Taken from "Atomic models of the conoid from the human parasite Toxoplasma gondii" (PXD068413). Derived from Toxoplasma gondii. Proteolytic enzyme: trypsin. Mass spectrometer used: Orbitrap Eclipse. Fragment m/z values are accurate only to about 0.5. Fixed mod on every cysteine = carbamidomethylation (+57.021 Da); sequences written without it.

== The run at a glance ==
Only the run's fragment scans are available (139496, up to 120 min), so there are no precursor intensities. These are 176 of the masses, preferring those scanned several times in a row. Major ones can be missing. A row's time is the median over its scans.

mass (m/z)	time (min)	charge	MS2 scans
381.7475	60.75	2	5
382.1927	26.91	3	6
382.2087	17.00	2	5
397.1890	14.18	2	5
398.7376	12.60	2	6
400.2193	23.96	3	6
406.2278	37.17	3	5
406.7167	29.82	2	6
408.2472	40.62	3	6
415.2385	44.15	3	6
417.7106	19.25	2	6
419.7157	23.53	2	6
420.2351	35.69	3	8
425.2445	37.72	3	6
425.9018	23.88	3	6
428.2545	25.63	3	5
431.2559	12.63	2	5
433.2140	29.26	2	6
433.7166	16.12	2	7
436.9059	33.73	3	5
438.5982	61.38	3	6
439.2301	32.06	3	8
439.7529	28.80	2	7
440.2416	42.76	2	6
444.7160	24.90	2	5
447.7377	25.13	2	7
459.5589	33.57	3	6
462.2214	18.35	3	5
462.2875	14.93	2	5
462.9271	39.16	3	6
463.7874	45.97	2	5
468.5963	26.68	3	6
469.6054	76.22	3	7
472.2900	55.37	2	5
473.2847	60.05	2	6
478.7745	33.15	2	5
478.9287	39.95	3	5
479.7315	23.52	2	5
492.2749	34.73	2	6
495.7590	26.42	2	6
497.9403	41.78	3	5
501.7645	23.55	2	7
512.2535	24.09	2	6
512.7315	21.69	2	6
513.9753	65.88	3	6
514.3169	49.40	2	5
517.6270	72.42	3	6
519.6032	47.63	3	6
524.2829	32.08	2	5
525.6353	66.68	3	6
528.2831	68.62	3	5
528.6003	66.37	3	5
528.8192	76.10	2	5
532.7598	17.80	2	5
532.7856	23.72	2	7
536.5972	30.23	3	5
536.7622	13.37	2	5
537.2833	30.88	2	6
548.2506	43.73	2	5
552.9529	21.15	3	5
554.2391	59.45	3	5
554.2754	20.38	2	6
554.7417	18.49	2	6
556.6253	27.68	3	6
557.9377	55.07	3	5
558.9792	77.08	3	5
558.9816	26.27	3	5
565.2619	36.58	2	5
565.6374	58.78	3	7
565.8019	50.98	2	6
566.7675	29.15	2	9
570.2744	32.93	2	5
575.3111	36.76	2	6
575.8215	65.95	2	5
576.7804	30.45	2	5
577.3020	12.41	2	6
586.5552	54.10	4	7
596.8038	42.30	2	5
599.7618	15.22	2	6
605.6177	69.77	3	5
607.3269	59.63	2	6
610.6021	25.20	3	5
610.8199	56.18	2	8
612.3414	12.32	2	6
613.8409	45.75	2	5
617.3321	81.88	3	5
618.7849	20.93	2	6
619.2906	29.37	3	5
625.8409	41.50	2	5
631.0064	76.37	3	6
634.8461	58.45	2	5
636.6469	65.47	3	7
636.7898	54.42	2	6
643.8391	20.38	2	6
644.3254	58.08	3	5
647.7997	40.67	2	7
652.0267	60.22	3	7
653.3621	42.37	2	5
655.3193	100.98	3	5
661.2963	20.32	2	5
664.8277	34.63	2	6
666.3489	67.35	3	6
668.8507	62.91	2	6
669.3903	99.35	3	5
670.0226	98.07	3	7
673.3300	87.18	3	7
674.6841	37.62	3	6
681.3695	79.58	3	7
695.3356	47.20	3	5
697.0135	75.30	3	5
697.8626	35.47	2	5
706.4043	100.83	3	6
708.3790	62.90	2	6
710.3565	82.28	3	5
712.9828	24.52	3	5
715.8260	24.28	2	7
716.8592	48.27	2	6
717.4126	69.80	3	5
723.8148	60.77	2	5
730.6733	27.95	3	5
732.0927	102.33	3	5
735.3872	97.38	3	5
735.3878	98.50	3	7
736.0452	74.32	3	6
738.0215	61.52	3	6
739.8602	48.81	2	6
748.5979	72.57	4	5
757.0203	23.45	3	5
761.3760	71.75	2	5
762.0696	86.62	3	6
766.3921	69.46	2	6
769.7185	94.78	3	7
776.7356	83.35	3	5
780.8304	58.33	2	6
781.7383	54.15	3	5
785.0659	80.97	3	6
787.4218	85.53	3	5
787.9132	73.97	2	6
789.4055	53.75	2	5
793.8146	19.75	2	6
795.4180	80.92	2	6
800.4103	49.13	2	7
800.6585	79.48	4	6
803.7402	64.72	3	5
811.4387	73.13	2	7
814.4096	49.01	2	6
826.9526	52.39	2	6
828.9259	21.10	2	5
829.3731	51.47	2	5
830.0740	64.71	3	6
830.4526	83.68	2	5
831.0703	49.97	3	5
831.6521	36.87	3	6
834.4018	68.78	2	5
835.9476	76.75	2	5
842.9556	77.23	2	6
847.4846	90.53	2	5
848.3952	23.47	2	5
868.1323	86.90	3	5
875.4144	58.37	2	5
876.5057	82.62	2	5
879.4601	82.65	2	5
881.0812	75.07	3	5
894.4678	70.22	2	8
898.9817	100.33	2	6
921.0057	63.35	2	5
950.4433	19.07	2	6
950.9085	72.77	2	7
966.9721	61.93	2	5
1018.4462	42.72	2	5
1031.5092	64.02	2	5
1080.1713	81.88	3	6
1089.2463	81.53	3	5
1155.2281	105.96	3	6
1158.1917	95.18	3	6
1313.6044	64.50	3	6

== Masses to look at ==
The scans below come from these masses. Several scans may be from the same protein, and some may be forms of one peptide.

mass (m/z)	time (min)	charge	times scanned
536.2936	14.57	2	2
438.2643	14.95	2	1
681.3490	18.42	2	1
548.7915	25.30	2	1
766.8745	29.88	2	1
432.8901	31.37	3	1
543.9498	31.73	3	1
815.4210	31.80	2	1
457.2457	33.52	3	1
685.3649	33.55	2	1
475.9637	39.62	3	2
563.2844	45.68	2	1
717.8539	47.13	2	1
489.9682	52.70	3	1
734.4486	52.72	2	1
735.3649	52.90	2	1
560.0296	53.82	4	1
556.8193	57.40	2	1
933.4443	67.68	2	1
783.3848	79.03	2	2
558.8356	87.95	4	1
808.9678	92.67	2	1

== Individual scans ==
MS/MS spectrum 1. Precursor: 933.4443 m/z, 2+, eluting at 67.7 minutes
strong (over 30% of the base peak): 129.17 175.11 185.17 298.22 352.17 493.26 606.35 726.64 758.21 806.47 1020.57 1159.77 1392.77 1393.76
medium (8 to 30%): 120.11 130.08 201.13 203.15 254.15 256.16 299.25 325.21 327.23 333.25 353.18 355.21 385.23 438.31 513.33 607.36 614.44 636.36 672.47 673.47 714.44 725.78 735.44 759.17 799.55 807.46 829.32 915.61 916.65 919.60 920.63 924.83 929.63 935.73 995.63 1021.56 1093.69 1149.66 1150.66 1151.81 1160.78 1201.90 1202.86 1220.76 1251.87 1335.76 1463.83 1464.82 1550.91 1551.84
Assigned peaks:
129.17  y1-H2O
175.11  a2
185.17  b2-H2O
203.15  b2
298.22  b3-H2O
333.25  y3
385.23  b4-H2O
493.26  y4
513.33  b6-H2O
606.35  y5
735.44  y6
806.47  y7
807.46  y7 iso1
919.60  y8
920.63  y8 iso1
924.83  precursor-H2O 2+
1020.57  y9
1021.56  y9 iso1
1149.66  y10
1150.66  y10 iso1
1220.76  y11
1335.76  y12
1392.77  y13
1393.76  y13 iso1
1463.83  y14
1464.82  y14 iso1
1550.91  y15
Ranking:
- TTLSAGDAETLAELCGEK, near certain
Protein: Transmembrane protein (TGME49_204310, S8GDY9)

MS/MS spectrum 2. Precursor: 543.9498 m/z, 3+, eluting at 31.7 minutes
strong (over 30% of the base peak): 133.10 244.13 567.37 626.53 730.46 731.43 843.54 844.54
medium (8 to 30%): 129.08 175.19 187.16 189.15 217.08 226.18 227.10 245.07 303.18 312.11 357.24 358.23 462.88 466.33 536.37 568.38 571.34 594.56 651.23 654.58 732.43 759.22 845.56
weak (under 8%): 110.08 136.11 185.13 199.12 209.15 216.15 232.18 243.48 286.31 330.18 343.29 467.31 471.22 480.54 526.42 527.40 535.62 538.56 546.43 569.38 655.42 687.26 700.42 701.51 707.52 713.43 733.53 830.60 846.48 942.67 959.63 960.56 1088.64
Assigned peaks:
175.19  y1
189.15  a2
199.12  b2-H2O
217.08  b2
312.11  b3-H2O
330.18  b3
343.29  y3
480.54  y8 2+
571.34  b10-H2O 2+
594.56  y10 2+
651.23  y11 2+
707.52  y12 2+
830.60  y7
959.63  y8
1088.64  y9
Ranking:
- SELLVEEEETKPAR, very likely
Protein: Transmembrane protein (TGME49_204310, S8GDY9)

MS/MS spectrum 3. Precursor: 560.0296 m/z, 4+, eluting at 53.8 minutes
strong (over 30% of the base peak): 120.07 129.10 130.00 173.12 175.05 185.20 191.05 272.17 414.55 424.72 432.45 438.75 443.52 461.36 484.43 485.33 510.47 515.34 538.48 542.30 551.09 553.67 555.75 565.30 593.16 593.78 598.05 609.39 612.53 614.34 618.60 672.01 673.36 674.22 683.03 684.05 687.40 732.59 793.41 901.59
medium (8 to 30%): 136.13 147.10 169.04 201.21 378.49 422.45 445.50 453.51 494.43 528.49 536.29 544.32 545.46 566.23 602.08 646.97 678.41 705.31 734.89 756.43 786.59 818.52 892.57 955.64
Assigned peaks:
136.13  immonium Y
175.05  y1
272.17  y2
536.29  y4
553.67  y9 2+
555.75  precursor-H2O 4+
602.08  b11 2+ or b5
618.60  y10 2+
673.36  b6
683.03  y11 2+
732.59  y12 2+
756.43  b7-H2O
793.41  y6
818.52  y14 2+
Ranking:
- KENTEATVEEALEEKYTPR, near certain
Protein: Transmembrane protein (TGME49_204310, S8GDY9)

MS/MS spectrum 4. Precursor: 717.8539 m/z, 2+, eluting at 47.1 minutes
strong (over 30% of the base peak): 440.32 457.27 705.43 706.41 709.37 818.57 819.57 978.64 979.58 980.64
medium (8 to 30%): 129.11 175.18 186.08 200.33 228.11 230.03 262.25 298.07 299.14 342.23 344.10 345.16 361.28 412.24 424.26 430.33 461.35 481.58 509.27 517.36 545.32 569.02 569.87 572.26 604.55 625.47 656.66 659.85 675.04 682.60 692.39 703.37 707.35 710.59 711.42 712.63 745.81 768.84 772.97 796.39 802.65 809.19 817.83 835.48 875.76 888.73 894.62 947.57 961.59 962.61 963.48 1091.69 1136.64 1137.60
Assigned peaks:
175.18  y1
230.03  b3
262.25  y2
344.10  b4
361.28  y3
440.32  b5-NH3
457.27  b5
517.36  y5
604.55  y6
705.43  y7
706.41  y7 iso1
818.57  y8
819.57  y8 iso1
961.59  y9-NH3
962.61  y9-NH3 iso1
978.64  y9
979.58  y9 iso1
1091.69  y10
Ranking:
- GGDNLCITSGVVSR, near certain
Protein: Serine protease (TGME49_290840, S8F082)

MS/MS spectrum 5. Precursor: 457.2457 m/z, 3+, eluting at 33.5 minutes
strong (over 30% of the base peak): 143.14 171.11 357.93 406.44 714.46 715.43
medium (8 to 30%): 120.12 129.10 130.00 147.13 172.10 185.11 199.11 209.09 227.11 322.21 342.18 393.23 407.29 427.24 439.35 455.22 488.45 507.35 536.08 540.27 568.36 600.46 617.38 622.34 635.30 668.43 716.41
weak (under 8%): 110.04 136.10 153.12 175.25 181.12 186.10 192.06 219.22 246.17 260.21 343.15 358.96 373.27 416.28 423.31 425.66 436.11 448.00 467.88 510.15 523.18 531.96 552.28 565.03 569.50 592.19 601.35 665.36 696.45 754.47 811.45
Assigned peaks:
110.04  immonium H
120.12  immonium F
129.10  y1-H2O
143.14  a2
147.13  y1
153.12  b2-H2O
171.11  b2
246.17  y2
393.23  y3
507.35  y4
565.03  y9 2+
600.46  y10 2+
622.34  y5
Ranking:
- GLAHLQQDNFVK, near certain
Protein: Tetratricopeptide repeat-containing protein (TGME49_229490, S8GB91)

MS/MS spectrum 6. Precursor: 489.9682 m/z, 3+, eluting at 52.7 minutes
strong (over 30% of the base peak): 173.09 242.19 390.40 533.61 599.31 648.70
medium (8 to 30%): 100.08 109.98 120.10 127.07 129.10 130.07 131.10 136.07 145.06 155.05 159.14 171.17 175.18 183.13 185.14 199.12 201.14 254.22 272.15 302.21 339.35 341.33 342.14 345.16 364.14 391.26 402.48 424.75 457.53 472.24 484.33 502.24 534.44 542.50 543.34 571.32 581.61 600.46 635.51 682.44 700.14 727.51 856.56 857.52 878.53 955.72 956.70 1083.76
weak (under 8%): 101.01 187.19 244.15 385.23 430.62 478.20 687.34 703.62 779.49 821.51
Assigned peaks:
145.06  a2 or y2 2+
155.05  b2-H2O
173.09  b2
175.18  y1
201.14  y3 2+
244.15  a3
254.22  b3-H2O
272.15  b3
364.14  y6 2+
385.23  b4
478.20  y8 2+
502.24  y4
542.50  y9 2+
599.31  y5 or y10 2+
648.70  y11 2+
727.51  y6
856.56  y7
857.52  y7 iso1
955.72  y8
956.70  y8 iso1
1083.76  y9
Ranking:
- ATVIQVEKPTLLR, near certain
Protein: Transmembrane protein (TGME49_204310, S8GDY9)

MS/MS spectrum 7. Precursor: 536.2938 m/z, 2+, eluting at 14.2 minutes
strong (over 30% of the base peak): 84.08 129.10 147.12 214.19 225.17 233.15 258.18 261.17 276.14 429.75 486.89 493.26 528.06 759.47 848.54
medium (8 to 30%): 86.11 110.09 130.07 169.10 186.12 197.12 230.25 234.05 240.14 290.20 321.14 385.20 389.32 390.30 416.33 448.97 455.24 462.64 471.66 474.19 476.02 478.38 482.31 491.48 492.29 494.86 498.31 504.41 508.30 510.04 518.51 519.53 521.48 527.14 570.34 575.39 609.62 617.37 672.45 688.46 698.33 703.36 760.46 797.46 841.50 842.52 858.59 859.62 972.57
Assigned peaks:
86.11  immonium L/I
110.09  immonium H
129.10  y1-H2O
147.12  y1
186.12  a2
197.12  b2-NH3
214.19  b2
321.14  y3
416.33  y4-H2O
429.75  y8 2+
486.89  y9 2+
672.45  y6
759.47  y7
760.46  y7 iso1
841.50  y8-NH3
842.52  y8-NH3 iso1
858.59  y8
859.62  y8 iso1
972.57  y9
Ranking:
- VNVSHTISSK, near certain
Protein: Serine protease (TGME49_290840, S8F082)

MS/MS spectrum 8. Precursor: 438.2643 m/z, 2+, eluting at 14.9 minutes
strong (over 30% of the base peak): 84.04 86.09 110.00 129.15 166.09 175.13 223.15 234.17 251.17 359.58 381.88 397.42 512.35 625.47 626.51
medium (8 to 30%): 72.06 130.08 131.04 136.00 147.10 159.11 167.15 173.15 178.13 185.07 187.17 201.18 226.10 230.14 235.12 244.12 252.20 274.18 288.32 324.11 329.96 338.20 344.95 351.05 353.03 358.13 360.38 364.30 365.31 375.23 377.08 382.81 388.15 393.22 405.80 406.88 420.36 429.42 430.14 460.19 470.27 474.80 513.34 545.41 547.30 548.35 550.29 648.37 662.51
Assigned peaks:
110.00  immonium H
175.13  y1
223.15  a2
251.17  b2
288.32  y2
364.30  b3
375.23  y3
381.88  y6 2+
429.42  precursor-H2O 2+
512.35  y4
513.34  y4 iso1
625.47  y5
626.51  y5 iso1
Ranking:
- LHLHSIR, near certain
Protein: ADP ribosylation factor ARF1 (ARF1, S8GTP2)

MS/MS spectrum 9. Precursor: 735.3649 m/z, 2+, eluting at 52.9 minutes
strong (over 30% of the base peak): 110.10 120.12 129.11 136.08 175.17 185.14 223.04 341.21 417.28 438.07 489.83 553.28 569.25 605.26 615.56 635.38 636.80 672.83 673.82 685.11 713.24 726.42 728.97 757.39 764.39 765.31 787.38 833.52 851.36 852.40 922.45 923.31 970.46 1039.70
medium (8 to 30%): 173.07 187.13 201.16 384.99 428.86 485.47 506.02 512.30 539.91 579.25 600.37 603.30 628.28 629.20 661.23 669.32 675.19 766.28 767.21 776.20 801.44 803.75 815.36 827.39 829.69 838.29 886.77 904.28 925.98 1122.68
Assigned peaks:
120.12  immonium F
173.07  a2
175.17  y1
201.16  b2
417.28  b4-H2O
635.38  y7
726.42  precursor-H2O 2+
764.39  y8
851.36  y9
852.40  y9 iso1
922.45  y10
923.31  y10 iso1
1122.68  y12
Ranking:
- LSFSIASEGASASSR, near certain
Protein: Transmembrane protein (TGME49_204310, S8GDY9)

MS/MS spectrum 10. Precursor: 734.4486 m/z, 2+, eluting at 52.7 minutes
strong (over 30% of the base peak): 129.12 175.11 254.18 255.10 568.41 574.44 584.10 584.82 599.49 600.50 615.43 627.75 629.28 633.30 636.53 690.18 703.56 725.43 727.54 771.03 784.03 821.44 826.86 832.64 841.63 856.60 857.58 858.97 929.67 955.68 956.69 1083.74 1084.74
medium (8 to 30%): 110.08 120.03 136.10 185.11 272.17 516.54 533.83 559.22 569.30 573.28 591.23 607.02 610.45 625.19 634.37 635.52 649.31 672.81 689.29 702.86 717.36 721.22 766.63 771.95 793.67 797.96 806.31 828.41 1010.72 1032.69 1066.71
The same neutral mass as scan 6, at another charge and at about the same time. The peaks in common include that scan's b3, y1, y6, y7, y8 and y9.
Assigned peaks:
175.11  y1
254.18  b3-H2O
272.17  b3
599.49  y5
725.43  precursor-H2O 2+
727.54  y6
856.60  y7
955.68  y8
956.69  y8 iso1
1066.71  y9-NH3
1083.74  y9
Ranking:
- ATVIQVEKPTLLR, near certain
Protein: Transmembrane protein (TGME49_204310, S8GDY9)

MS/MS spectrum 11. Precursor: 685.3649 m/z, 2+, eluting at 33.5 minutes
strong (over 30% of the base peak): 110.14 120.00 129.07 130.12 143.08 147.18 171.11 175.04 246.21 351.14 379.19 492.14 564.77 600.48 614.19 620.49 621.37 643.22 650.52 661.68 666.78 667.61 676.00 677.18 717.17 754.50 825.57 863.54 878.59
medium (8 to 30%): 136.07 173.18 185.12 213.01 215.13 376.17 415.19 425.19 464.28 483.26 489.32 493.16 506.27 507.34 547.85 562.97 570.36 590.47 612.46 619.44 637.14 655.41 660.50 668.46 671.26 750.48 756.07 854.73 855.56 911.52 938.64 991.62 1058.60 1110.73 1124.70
The same neutral mass as scan 5, in a different charge state and at about the same time. Shared peaks include scan 5's b2, y1, y2, y4, y9 2+ and y10 2+.
Assigned peaks:
110.14  immonium H
120.00  immonium F
129.07  y1-H2O
143.08  a2
147.18  y1
171.11  b2
246.21  y2
376.17  y3-NH3 or y6 2+
379.19  b4
464.28  a5
489.32  y4-H2O or b9 2+
507.34  y4
562.97  b10 2+
564.77  y9 2+
600.48  y10 2+
612.46  b11 2+
620.49  b6
750.48  y6
863.54  b8
878.59  y7
991.62  y8
1124.70  b10
Ranking:
- GLAHLQQDNFVK, near certain
Protein: Tetratricopeptide repeat-containing protein (TGME49_229490, S8GB91)

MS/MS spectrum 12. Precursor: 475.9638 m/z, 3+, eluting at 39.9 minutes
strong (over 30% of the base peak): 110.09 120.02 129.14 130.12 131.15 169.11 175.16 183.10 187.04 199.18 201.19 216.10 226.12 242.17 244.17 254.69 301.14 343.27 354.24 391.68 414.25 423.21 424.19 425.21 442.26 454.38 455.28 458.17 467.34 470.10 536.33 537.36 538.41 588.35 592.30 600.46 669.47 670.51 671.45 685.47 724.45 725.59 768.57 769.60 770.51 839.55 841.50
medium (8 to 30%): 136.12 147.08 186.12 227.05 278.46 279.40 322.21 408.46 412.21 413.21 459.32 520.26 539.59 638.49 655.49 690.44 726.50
Assigned peaks: no ion series assigned
Ranking: not identified

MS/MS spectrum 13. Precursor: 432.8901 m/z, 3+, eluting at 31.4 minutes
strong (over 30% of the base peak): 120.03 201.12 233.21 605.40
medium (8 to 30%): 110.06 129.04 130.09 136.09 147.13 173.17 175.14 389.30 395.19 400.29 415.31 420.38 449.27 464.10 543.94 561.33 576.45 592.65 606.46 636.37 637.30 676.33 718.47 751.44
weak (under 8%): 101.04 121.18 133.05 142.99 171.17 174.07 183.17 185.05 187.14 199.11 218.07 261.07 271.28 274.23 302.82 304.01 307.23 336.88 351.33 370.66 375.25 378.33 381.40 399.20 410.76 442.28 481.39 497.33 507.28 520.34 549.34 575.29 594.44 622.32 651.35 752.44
Assigned peaks:
110.06  immonium H
129.04  y1-H2O
147.13  y1
183.17  a2
307.23  y2
395.19  y7 2+
449.27  y4
464.10  y8 2+
543.94  y9 2+
592.65  y10 2+
676.33  y6
Ranking:
- LPCHLNLAACK, near certain
Protein: Tetratricopeptide repeat-containing protein (TGME49_229490, S8GB91)

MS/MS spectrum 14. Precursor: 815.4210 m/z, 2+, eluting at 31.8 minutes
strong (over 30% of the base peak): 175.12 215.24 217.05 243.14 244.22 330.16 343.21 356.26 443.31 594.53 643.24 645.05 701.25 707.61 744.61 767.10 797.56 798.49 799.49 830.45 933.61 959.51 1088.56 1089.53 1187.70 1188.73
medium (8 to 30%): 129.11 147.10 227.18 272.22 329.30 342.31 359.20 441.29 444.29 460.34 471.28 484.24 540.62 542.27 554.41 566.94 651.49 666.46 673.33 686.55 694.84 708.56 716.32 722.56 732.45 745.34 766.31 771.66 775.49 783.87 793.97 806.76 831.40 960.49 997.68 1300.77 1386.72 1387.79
The same neutral mass as scan 2, in a different charge state and at about the same time. The peaks in common include that scan's b3, y1, y3, y7, y8, y9, y10 2+ and y12 2+.
Assigned peaks:
175.12  y1
217.05  b2
330.16  b3
343.21  y3
443.31  b4
444.29  b4 iso1
471.28  y4
542.27  b5
554.41  y5-H2O
594.53  y10 2+
701.25  y6
707.61  y12 2+
806.76  precursor-H2O 2+
830.45  y7
831.40  y7 iso1
959.51  y8
1088.56  y9
1089.53  y9 iso1
1187.70  y10
1188.73  y10 iso1
1300.77  y11
Ranking:
- SELLVEEEETKPAR, near certain
Protein: Transmembrane protein (TGME49_204310, S8GDY9)

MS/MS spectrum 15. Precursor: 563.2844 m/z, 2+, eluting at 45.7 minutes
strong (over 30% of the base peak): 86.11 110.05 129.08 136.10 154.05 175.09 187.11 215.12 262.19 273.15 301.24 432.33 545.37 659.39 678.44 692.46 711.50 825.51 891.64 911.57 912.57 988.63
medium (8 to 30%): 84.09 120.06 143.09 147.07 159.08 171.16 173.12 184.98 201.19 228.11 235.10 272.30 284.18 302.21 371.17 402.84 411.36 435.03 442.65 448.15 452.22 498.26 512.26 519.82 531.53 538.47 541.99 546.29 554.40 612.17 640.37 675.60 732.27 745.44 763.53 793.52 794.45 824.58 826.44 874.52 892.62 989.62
Assigned peaks:
86.11  immonium L/I
120.06  immonium F
129.08  y1-H2O
147.07  y1
235.10  b2
262.19  y2
273.15  y5 2+
432.33  y4
519.82  y9 2+
545.37  y5
554.40  precursor-H2O 2+
692.46  y6
745.44  y7-H2O
763.53  y7
874.52  y8-NH3
891.64  y8
892.62  y8 iso1
Ranking:
- SM[+15.9949]QAFLGLDK, near certain
Protein: Serine protease (TGME49_290840, S8F082)

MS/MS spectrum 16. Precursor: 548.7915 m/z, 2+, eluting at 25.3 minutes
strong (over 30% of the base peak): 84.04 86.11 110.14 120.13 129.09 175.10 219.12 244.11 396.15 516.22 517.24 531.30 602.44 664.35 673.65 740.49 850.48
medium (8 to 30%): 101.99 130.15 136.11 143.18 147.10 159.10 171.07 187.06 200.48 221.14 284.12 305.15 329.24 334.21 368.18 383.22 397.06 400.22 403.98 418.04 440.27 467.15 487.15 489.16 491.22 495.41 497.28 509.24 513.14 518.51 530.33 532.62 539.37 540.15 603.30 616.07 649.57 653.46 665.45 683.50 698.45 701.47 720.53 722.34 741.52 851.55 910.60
Assigned peaks:
86.11  immonium L/I
159.10  a2
175.10  y1
187.06  b2
244.11  b3
329.24  a4
440.27  y4
497.28  y5
653.46  y7
740.49  y8
741.52  y8 iso1
910.60  y10
Ranking:
- GEGISGVGPAPR, very likely
Protein: Tetratricopeptide repeat-containing protein (TGME49_229490, S8GB91)

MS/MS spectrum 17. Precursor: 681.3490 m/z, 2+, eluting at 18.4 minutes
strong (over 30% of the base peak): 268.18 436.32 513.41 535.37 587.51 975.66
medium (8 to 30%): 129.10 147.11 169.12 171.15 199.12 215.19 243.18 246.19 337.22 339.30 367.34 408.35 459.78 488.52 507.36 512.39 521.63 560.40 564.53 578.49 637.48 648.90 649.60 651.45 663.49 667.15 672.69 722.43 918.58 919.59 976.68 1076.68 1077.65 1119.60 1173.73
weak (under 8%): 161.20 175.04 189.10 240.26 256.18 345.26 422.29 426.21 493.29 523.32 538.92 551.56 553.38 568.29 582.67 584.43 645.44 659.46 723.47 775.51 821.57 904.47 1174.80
Assigned peaks:
147.11  y1
161.20  a2
171.15  b2-H2O
189.10  b2
268.18  b3-H2O
422.29  y4
426.21  b5-H2O
459.78  y10 2+
488.52  y11 2+
493.29  y5
513.41  a6
523.32  b6-H2O
538.92  y12 2+
564.53  y6
587.51  y13 2+
651.45  y7
672.69  precursor-H2O 2+
722.43  y8
723.47  y8 iso1
821.57  y9
918.58  y10
919.59  y10 iso1
975.66  y11
976.68  y11 iso1
1076.68  y12
1077.65  y12 iso1
1173.73  y13
1174.80  y13 iso1
Ranking:
- STPTGPVASAASSTK, near certain
Protein: SRP19 protein (TGME49_286730, A0A125YIS9)

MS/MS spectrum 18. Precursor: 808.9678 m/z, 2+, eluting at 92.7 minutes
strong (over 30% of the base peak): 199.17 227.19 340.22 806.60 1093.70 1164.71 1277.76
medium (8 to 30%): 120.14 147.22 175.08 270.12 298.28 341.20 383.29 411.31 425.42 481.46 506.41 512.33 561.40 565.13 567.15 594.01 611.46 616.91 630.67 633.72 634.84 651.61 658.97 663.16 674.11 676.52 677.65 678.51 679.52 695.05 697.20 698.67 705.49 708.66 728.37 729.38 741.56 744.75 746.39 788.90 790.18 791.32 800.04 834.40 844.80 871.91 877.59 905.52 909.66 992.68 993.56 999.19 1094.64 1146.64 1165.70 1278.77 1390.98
Assigned peaks:
120.14  immonium F
147.22  y1
199.17  a2
227.19  b2
340.22  b3
425.42  a4
506.41  y4
678.51  y6
800.04  precursor-H2O 2+
806.60  y8
877.59  y9
992.68  y10
993.56  y10 iso1
1093.70  y11
1094.64  y11 iso1
1146.64  y12-H2O
1164.71  y12
1165.70  y12 iso1
1277.76  y13
1278.77  y13 iso1
1390.98  y14
Ranking:
- LLLLATDAGAGDFVLK, near certain
Protein: Transmembrane protein (TGME49_204310, S8GDY9)

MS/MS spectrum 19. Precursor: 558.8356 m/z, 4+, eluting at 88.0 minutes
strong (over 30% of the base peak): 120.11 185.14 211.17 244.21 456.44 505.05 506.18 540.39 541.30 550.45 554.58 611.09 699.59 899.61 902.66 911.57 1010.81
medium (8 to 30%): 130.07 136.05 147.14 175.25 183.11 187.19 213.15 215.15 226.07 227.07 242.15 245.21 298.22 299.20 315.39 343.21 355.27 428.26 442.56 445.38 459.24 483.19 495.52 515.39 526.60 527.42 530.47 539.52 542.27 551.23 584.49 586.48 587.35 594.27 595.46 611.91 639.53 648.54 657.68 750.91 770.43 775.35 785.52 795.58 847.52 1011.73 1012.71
Assigned peaks:
147.14  y1
244.21  y2
343.21  y3
456.44  y4
506.18  b9 2+
527.42  y5
584.49  b5
611.09  b11 2+
699.59  b6
770.43  y7
899.61  y8
911.57  b8
1010.81  b9
1011.73  b9 iso1
Ranking:
- KKEVVDVLVPLIEENALVPK, near certain
Protein: Serine protease (TGME49_290840, S8F082)

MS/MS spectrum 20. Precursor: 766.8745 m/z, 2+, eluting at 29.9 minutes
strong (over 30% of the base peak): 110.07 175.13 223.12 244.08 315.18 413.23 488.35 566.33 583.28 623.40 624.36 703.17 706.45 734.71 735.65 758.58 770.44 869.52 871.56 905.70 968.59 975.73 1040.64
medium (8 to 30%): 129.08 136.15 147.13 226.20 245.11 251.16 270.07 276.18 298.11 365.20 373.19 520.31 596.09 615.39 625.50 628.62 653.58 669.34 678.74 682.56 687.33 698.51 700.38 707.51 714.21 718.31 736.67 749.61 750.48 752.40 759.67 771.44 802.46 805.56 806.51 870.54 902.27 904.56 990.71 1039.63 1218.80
Assigned peaks:
110.07  immonium H
129.08  y1-H2O
136.15  immonium Y
147.13  y1
223.12  a2
251.16  b2
276.18  y2
365.20  b3
413.23  y3
520.31  y9 2+
623.40  y5
752.40  y6-H2O
770.44  y6
771.44  y6 iso1
869.52  y7
870.54  y7 iso1
968.59  y8
1039.63  y9
Ranking:
- SYNEAVVM[+15.9949]PLHEK, near certain
Protein: Tetratricopeptide repeat-containing protein (TGME49_229490, S8GB91)

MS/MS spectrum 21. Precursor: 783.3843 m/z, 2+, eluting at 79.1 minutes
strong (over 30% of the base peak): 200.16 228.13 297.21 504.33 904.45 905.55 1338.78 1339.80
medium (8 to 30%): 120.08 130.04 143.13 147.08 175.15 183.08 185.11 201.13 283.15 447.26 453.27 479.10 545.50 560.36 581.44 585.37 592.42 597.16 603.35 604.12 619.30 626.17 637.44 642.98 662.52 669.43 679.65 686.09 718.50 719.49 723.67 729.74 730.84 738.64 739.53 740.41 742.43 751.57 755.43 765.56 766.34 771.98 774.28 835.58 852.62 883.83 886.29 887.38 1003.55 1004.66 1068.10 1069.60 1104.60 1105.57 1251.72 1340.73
Assigned peaks:
120.08  immonium F
147.08  y1
200.16  a2
228.13  b2
297.21  b3-H2O
447.26  y4
504.33  y5
585.37  y6-H2O
603.35  y6
662.52  b6
718.50  y7
904.45  y8
905.55  y8 iso1
1003.55  y9
1104.60  y10
1105.57  y10 iso1
1251.72  y11
1338.78  y12
1339.80  y12 iso1
Ranking:
- NISFTVWDVGGQDK, near certain
Protein: ADP ribosylation factor ARF1 (ARF1, S8GTP2)

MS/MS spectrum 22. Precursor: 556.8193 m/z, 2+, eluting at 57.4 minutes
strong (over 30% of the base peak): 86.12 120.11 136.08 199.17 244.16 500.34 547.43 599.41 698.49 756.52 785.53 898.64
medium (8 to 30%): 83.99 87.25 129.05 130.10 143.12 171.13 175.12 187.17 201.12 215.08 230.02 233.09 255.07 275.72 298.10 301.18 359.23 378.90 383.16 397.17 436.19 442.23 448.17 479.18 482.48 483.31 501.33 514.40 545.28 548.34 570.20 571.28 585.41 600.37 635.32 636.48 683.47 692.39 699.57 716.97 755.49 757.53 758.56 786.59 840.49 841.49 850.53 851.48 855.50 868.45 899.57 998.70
Assigned peaks:
86.12  immonium L/I
175.12  y1
187.17  a2
215.08  b2
397.17  b4-H2O
500.34  y4
501.33  y4 iso1
514.40  b5
547.43  precursor-H2O 2+
585.41  a6
599.41  y5
600.37  y5 iso1
692.39  b7-H2O
698.49  y6
699.57  y6 iso1
785.53  y7
786.59  y7 iso1
898.64  y8
899.57  y8 iso1
Ranking:
- VDLSVVPVER, near certain
Protein: Transmembrane protein (TGME49_204310, S8GDY9)

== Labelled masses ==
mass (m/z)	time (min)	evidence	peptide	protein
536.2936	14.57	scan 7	VNVSHTISSK	Serine protease (S8F082)
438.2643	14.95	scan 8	LHLHSIR	ARF1
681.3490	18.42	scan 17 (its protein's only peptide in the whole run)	STPTGPVASAASSTK	SRP19 protein (A0A125YIS9) (rests on one peptide)
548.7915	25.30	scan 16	GEGISGVGPAPR	Tetratricopeptide repeat-containing protein (S8GB91)
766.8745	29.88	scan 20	SYNEAVVM[+15.9949]PLHEK	Tetratricopeptide repeat-containing protein (S8GB91)
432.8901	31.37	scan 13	LPCHLNLAACK	Tetratricopeptide repeat-containing protein (S8GB91)
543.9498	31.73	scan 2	SELLVEEEETKPAR	Transmembrane protein (S8GDY9)
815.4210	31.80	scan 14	SELLVEEEETKPAR	Transmembrane protein (S8GDY9)
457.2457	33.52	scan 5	GLAHLQQDNFVK	Tetratricopeptide repeat-containing protein (S8GB91)
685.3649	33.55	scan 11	GLAHLQQDNFVK	Tetratricopeptide repeat-containing protein (S8GB91)
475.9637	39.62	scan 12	unlabelled	-
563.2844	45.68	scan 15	SM[+15.9949]QAFLGLDK	Serine protease (S8F082)
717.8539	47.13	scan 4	GGDNLCITSGVVSR	Serine protease (S8F082)
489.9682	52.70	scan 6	ATVIQVEKPTLLR	Transmembrane protein (S8GDY9)
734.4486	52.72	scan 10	ATVIQVEKPTLLR	Transmembrane protein (S8GDY9)
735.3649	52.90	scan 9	LSFSIASEGASASSR	Transmembrane protein (S8GDY9)
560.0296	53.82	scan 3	KENTEATVEEALEEKYTPR	Transmembrane protein (S8GDY9)
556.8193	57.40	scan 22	VDLSVVPVER	Transmembrane protein (S8GDY9)
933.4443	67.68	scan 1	TTLSAGDAETLAELCGEK	Transmembrane protein (S8GDY9)
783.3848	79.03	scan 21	NISFTVWDVGGQDK	ARF1
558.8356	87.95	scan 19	KKEVVDVLVPLIEENALVPK	Serine protease (S8F082)
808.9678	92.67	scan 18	LLLLATDAGAGDFVLK	Transmembrane protein (S8GDY9)

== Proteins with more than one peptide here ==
- Scans 1, 2, 3, 6, 9, 10, 14, 18 and 22: 7 peptides of Transmembrane protein (TGME49_204310, S8GDY9). These scans cover residues 126-144, 186-200, 326-335, 587-604, 1074-1089, 1211-1223 and 2060-2073 of its 2209 residues.
- Scans 4, 7, 15 and 19: 4 peptides of Serine protease (TGME49_290840, S8F082). These scans cover residues 530-543, 634-643, 752-761 and 774-793 of its 960 residues.
- Scans 5, 11, 13, 16 and 20: 4 peptides of Tetratricopeptide repeat-containing protein (TGME49_229490, S8GB91). These scans cover residues 183-193, 224-235, 475-487 and 767-778 of its 823 residues.
- Scans 8 and 21: 2 peptides of ADP ribosylation factor ARF1 (ARF1, S8GTP2). These scans cover residues 431-444 and 514-520 of its 554 residues.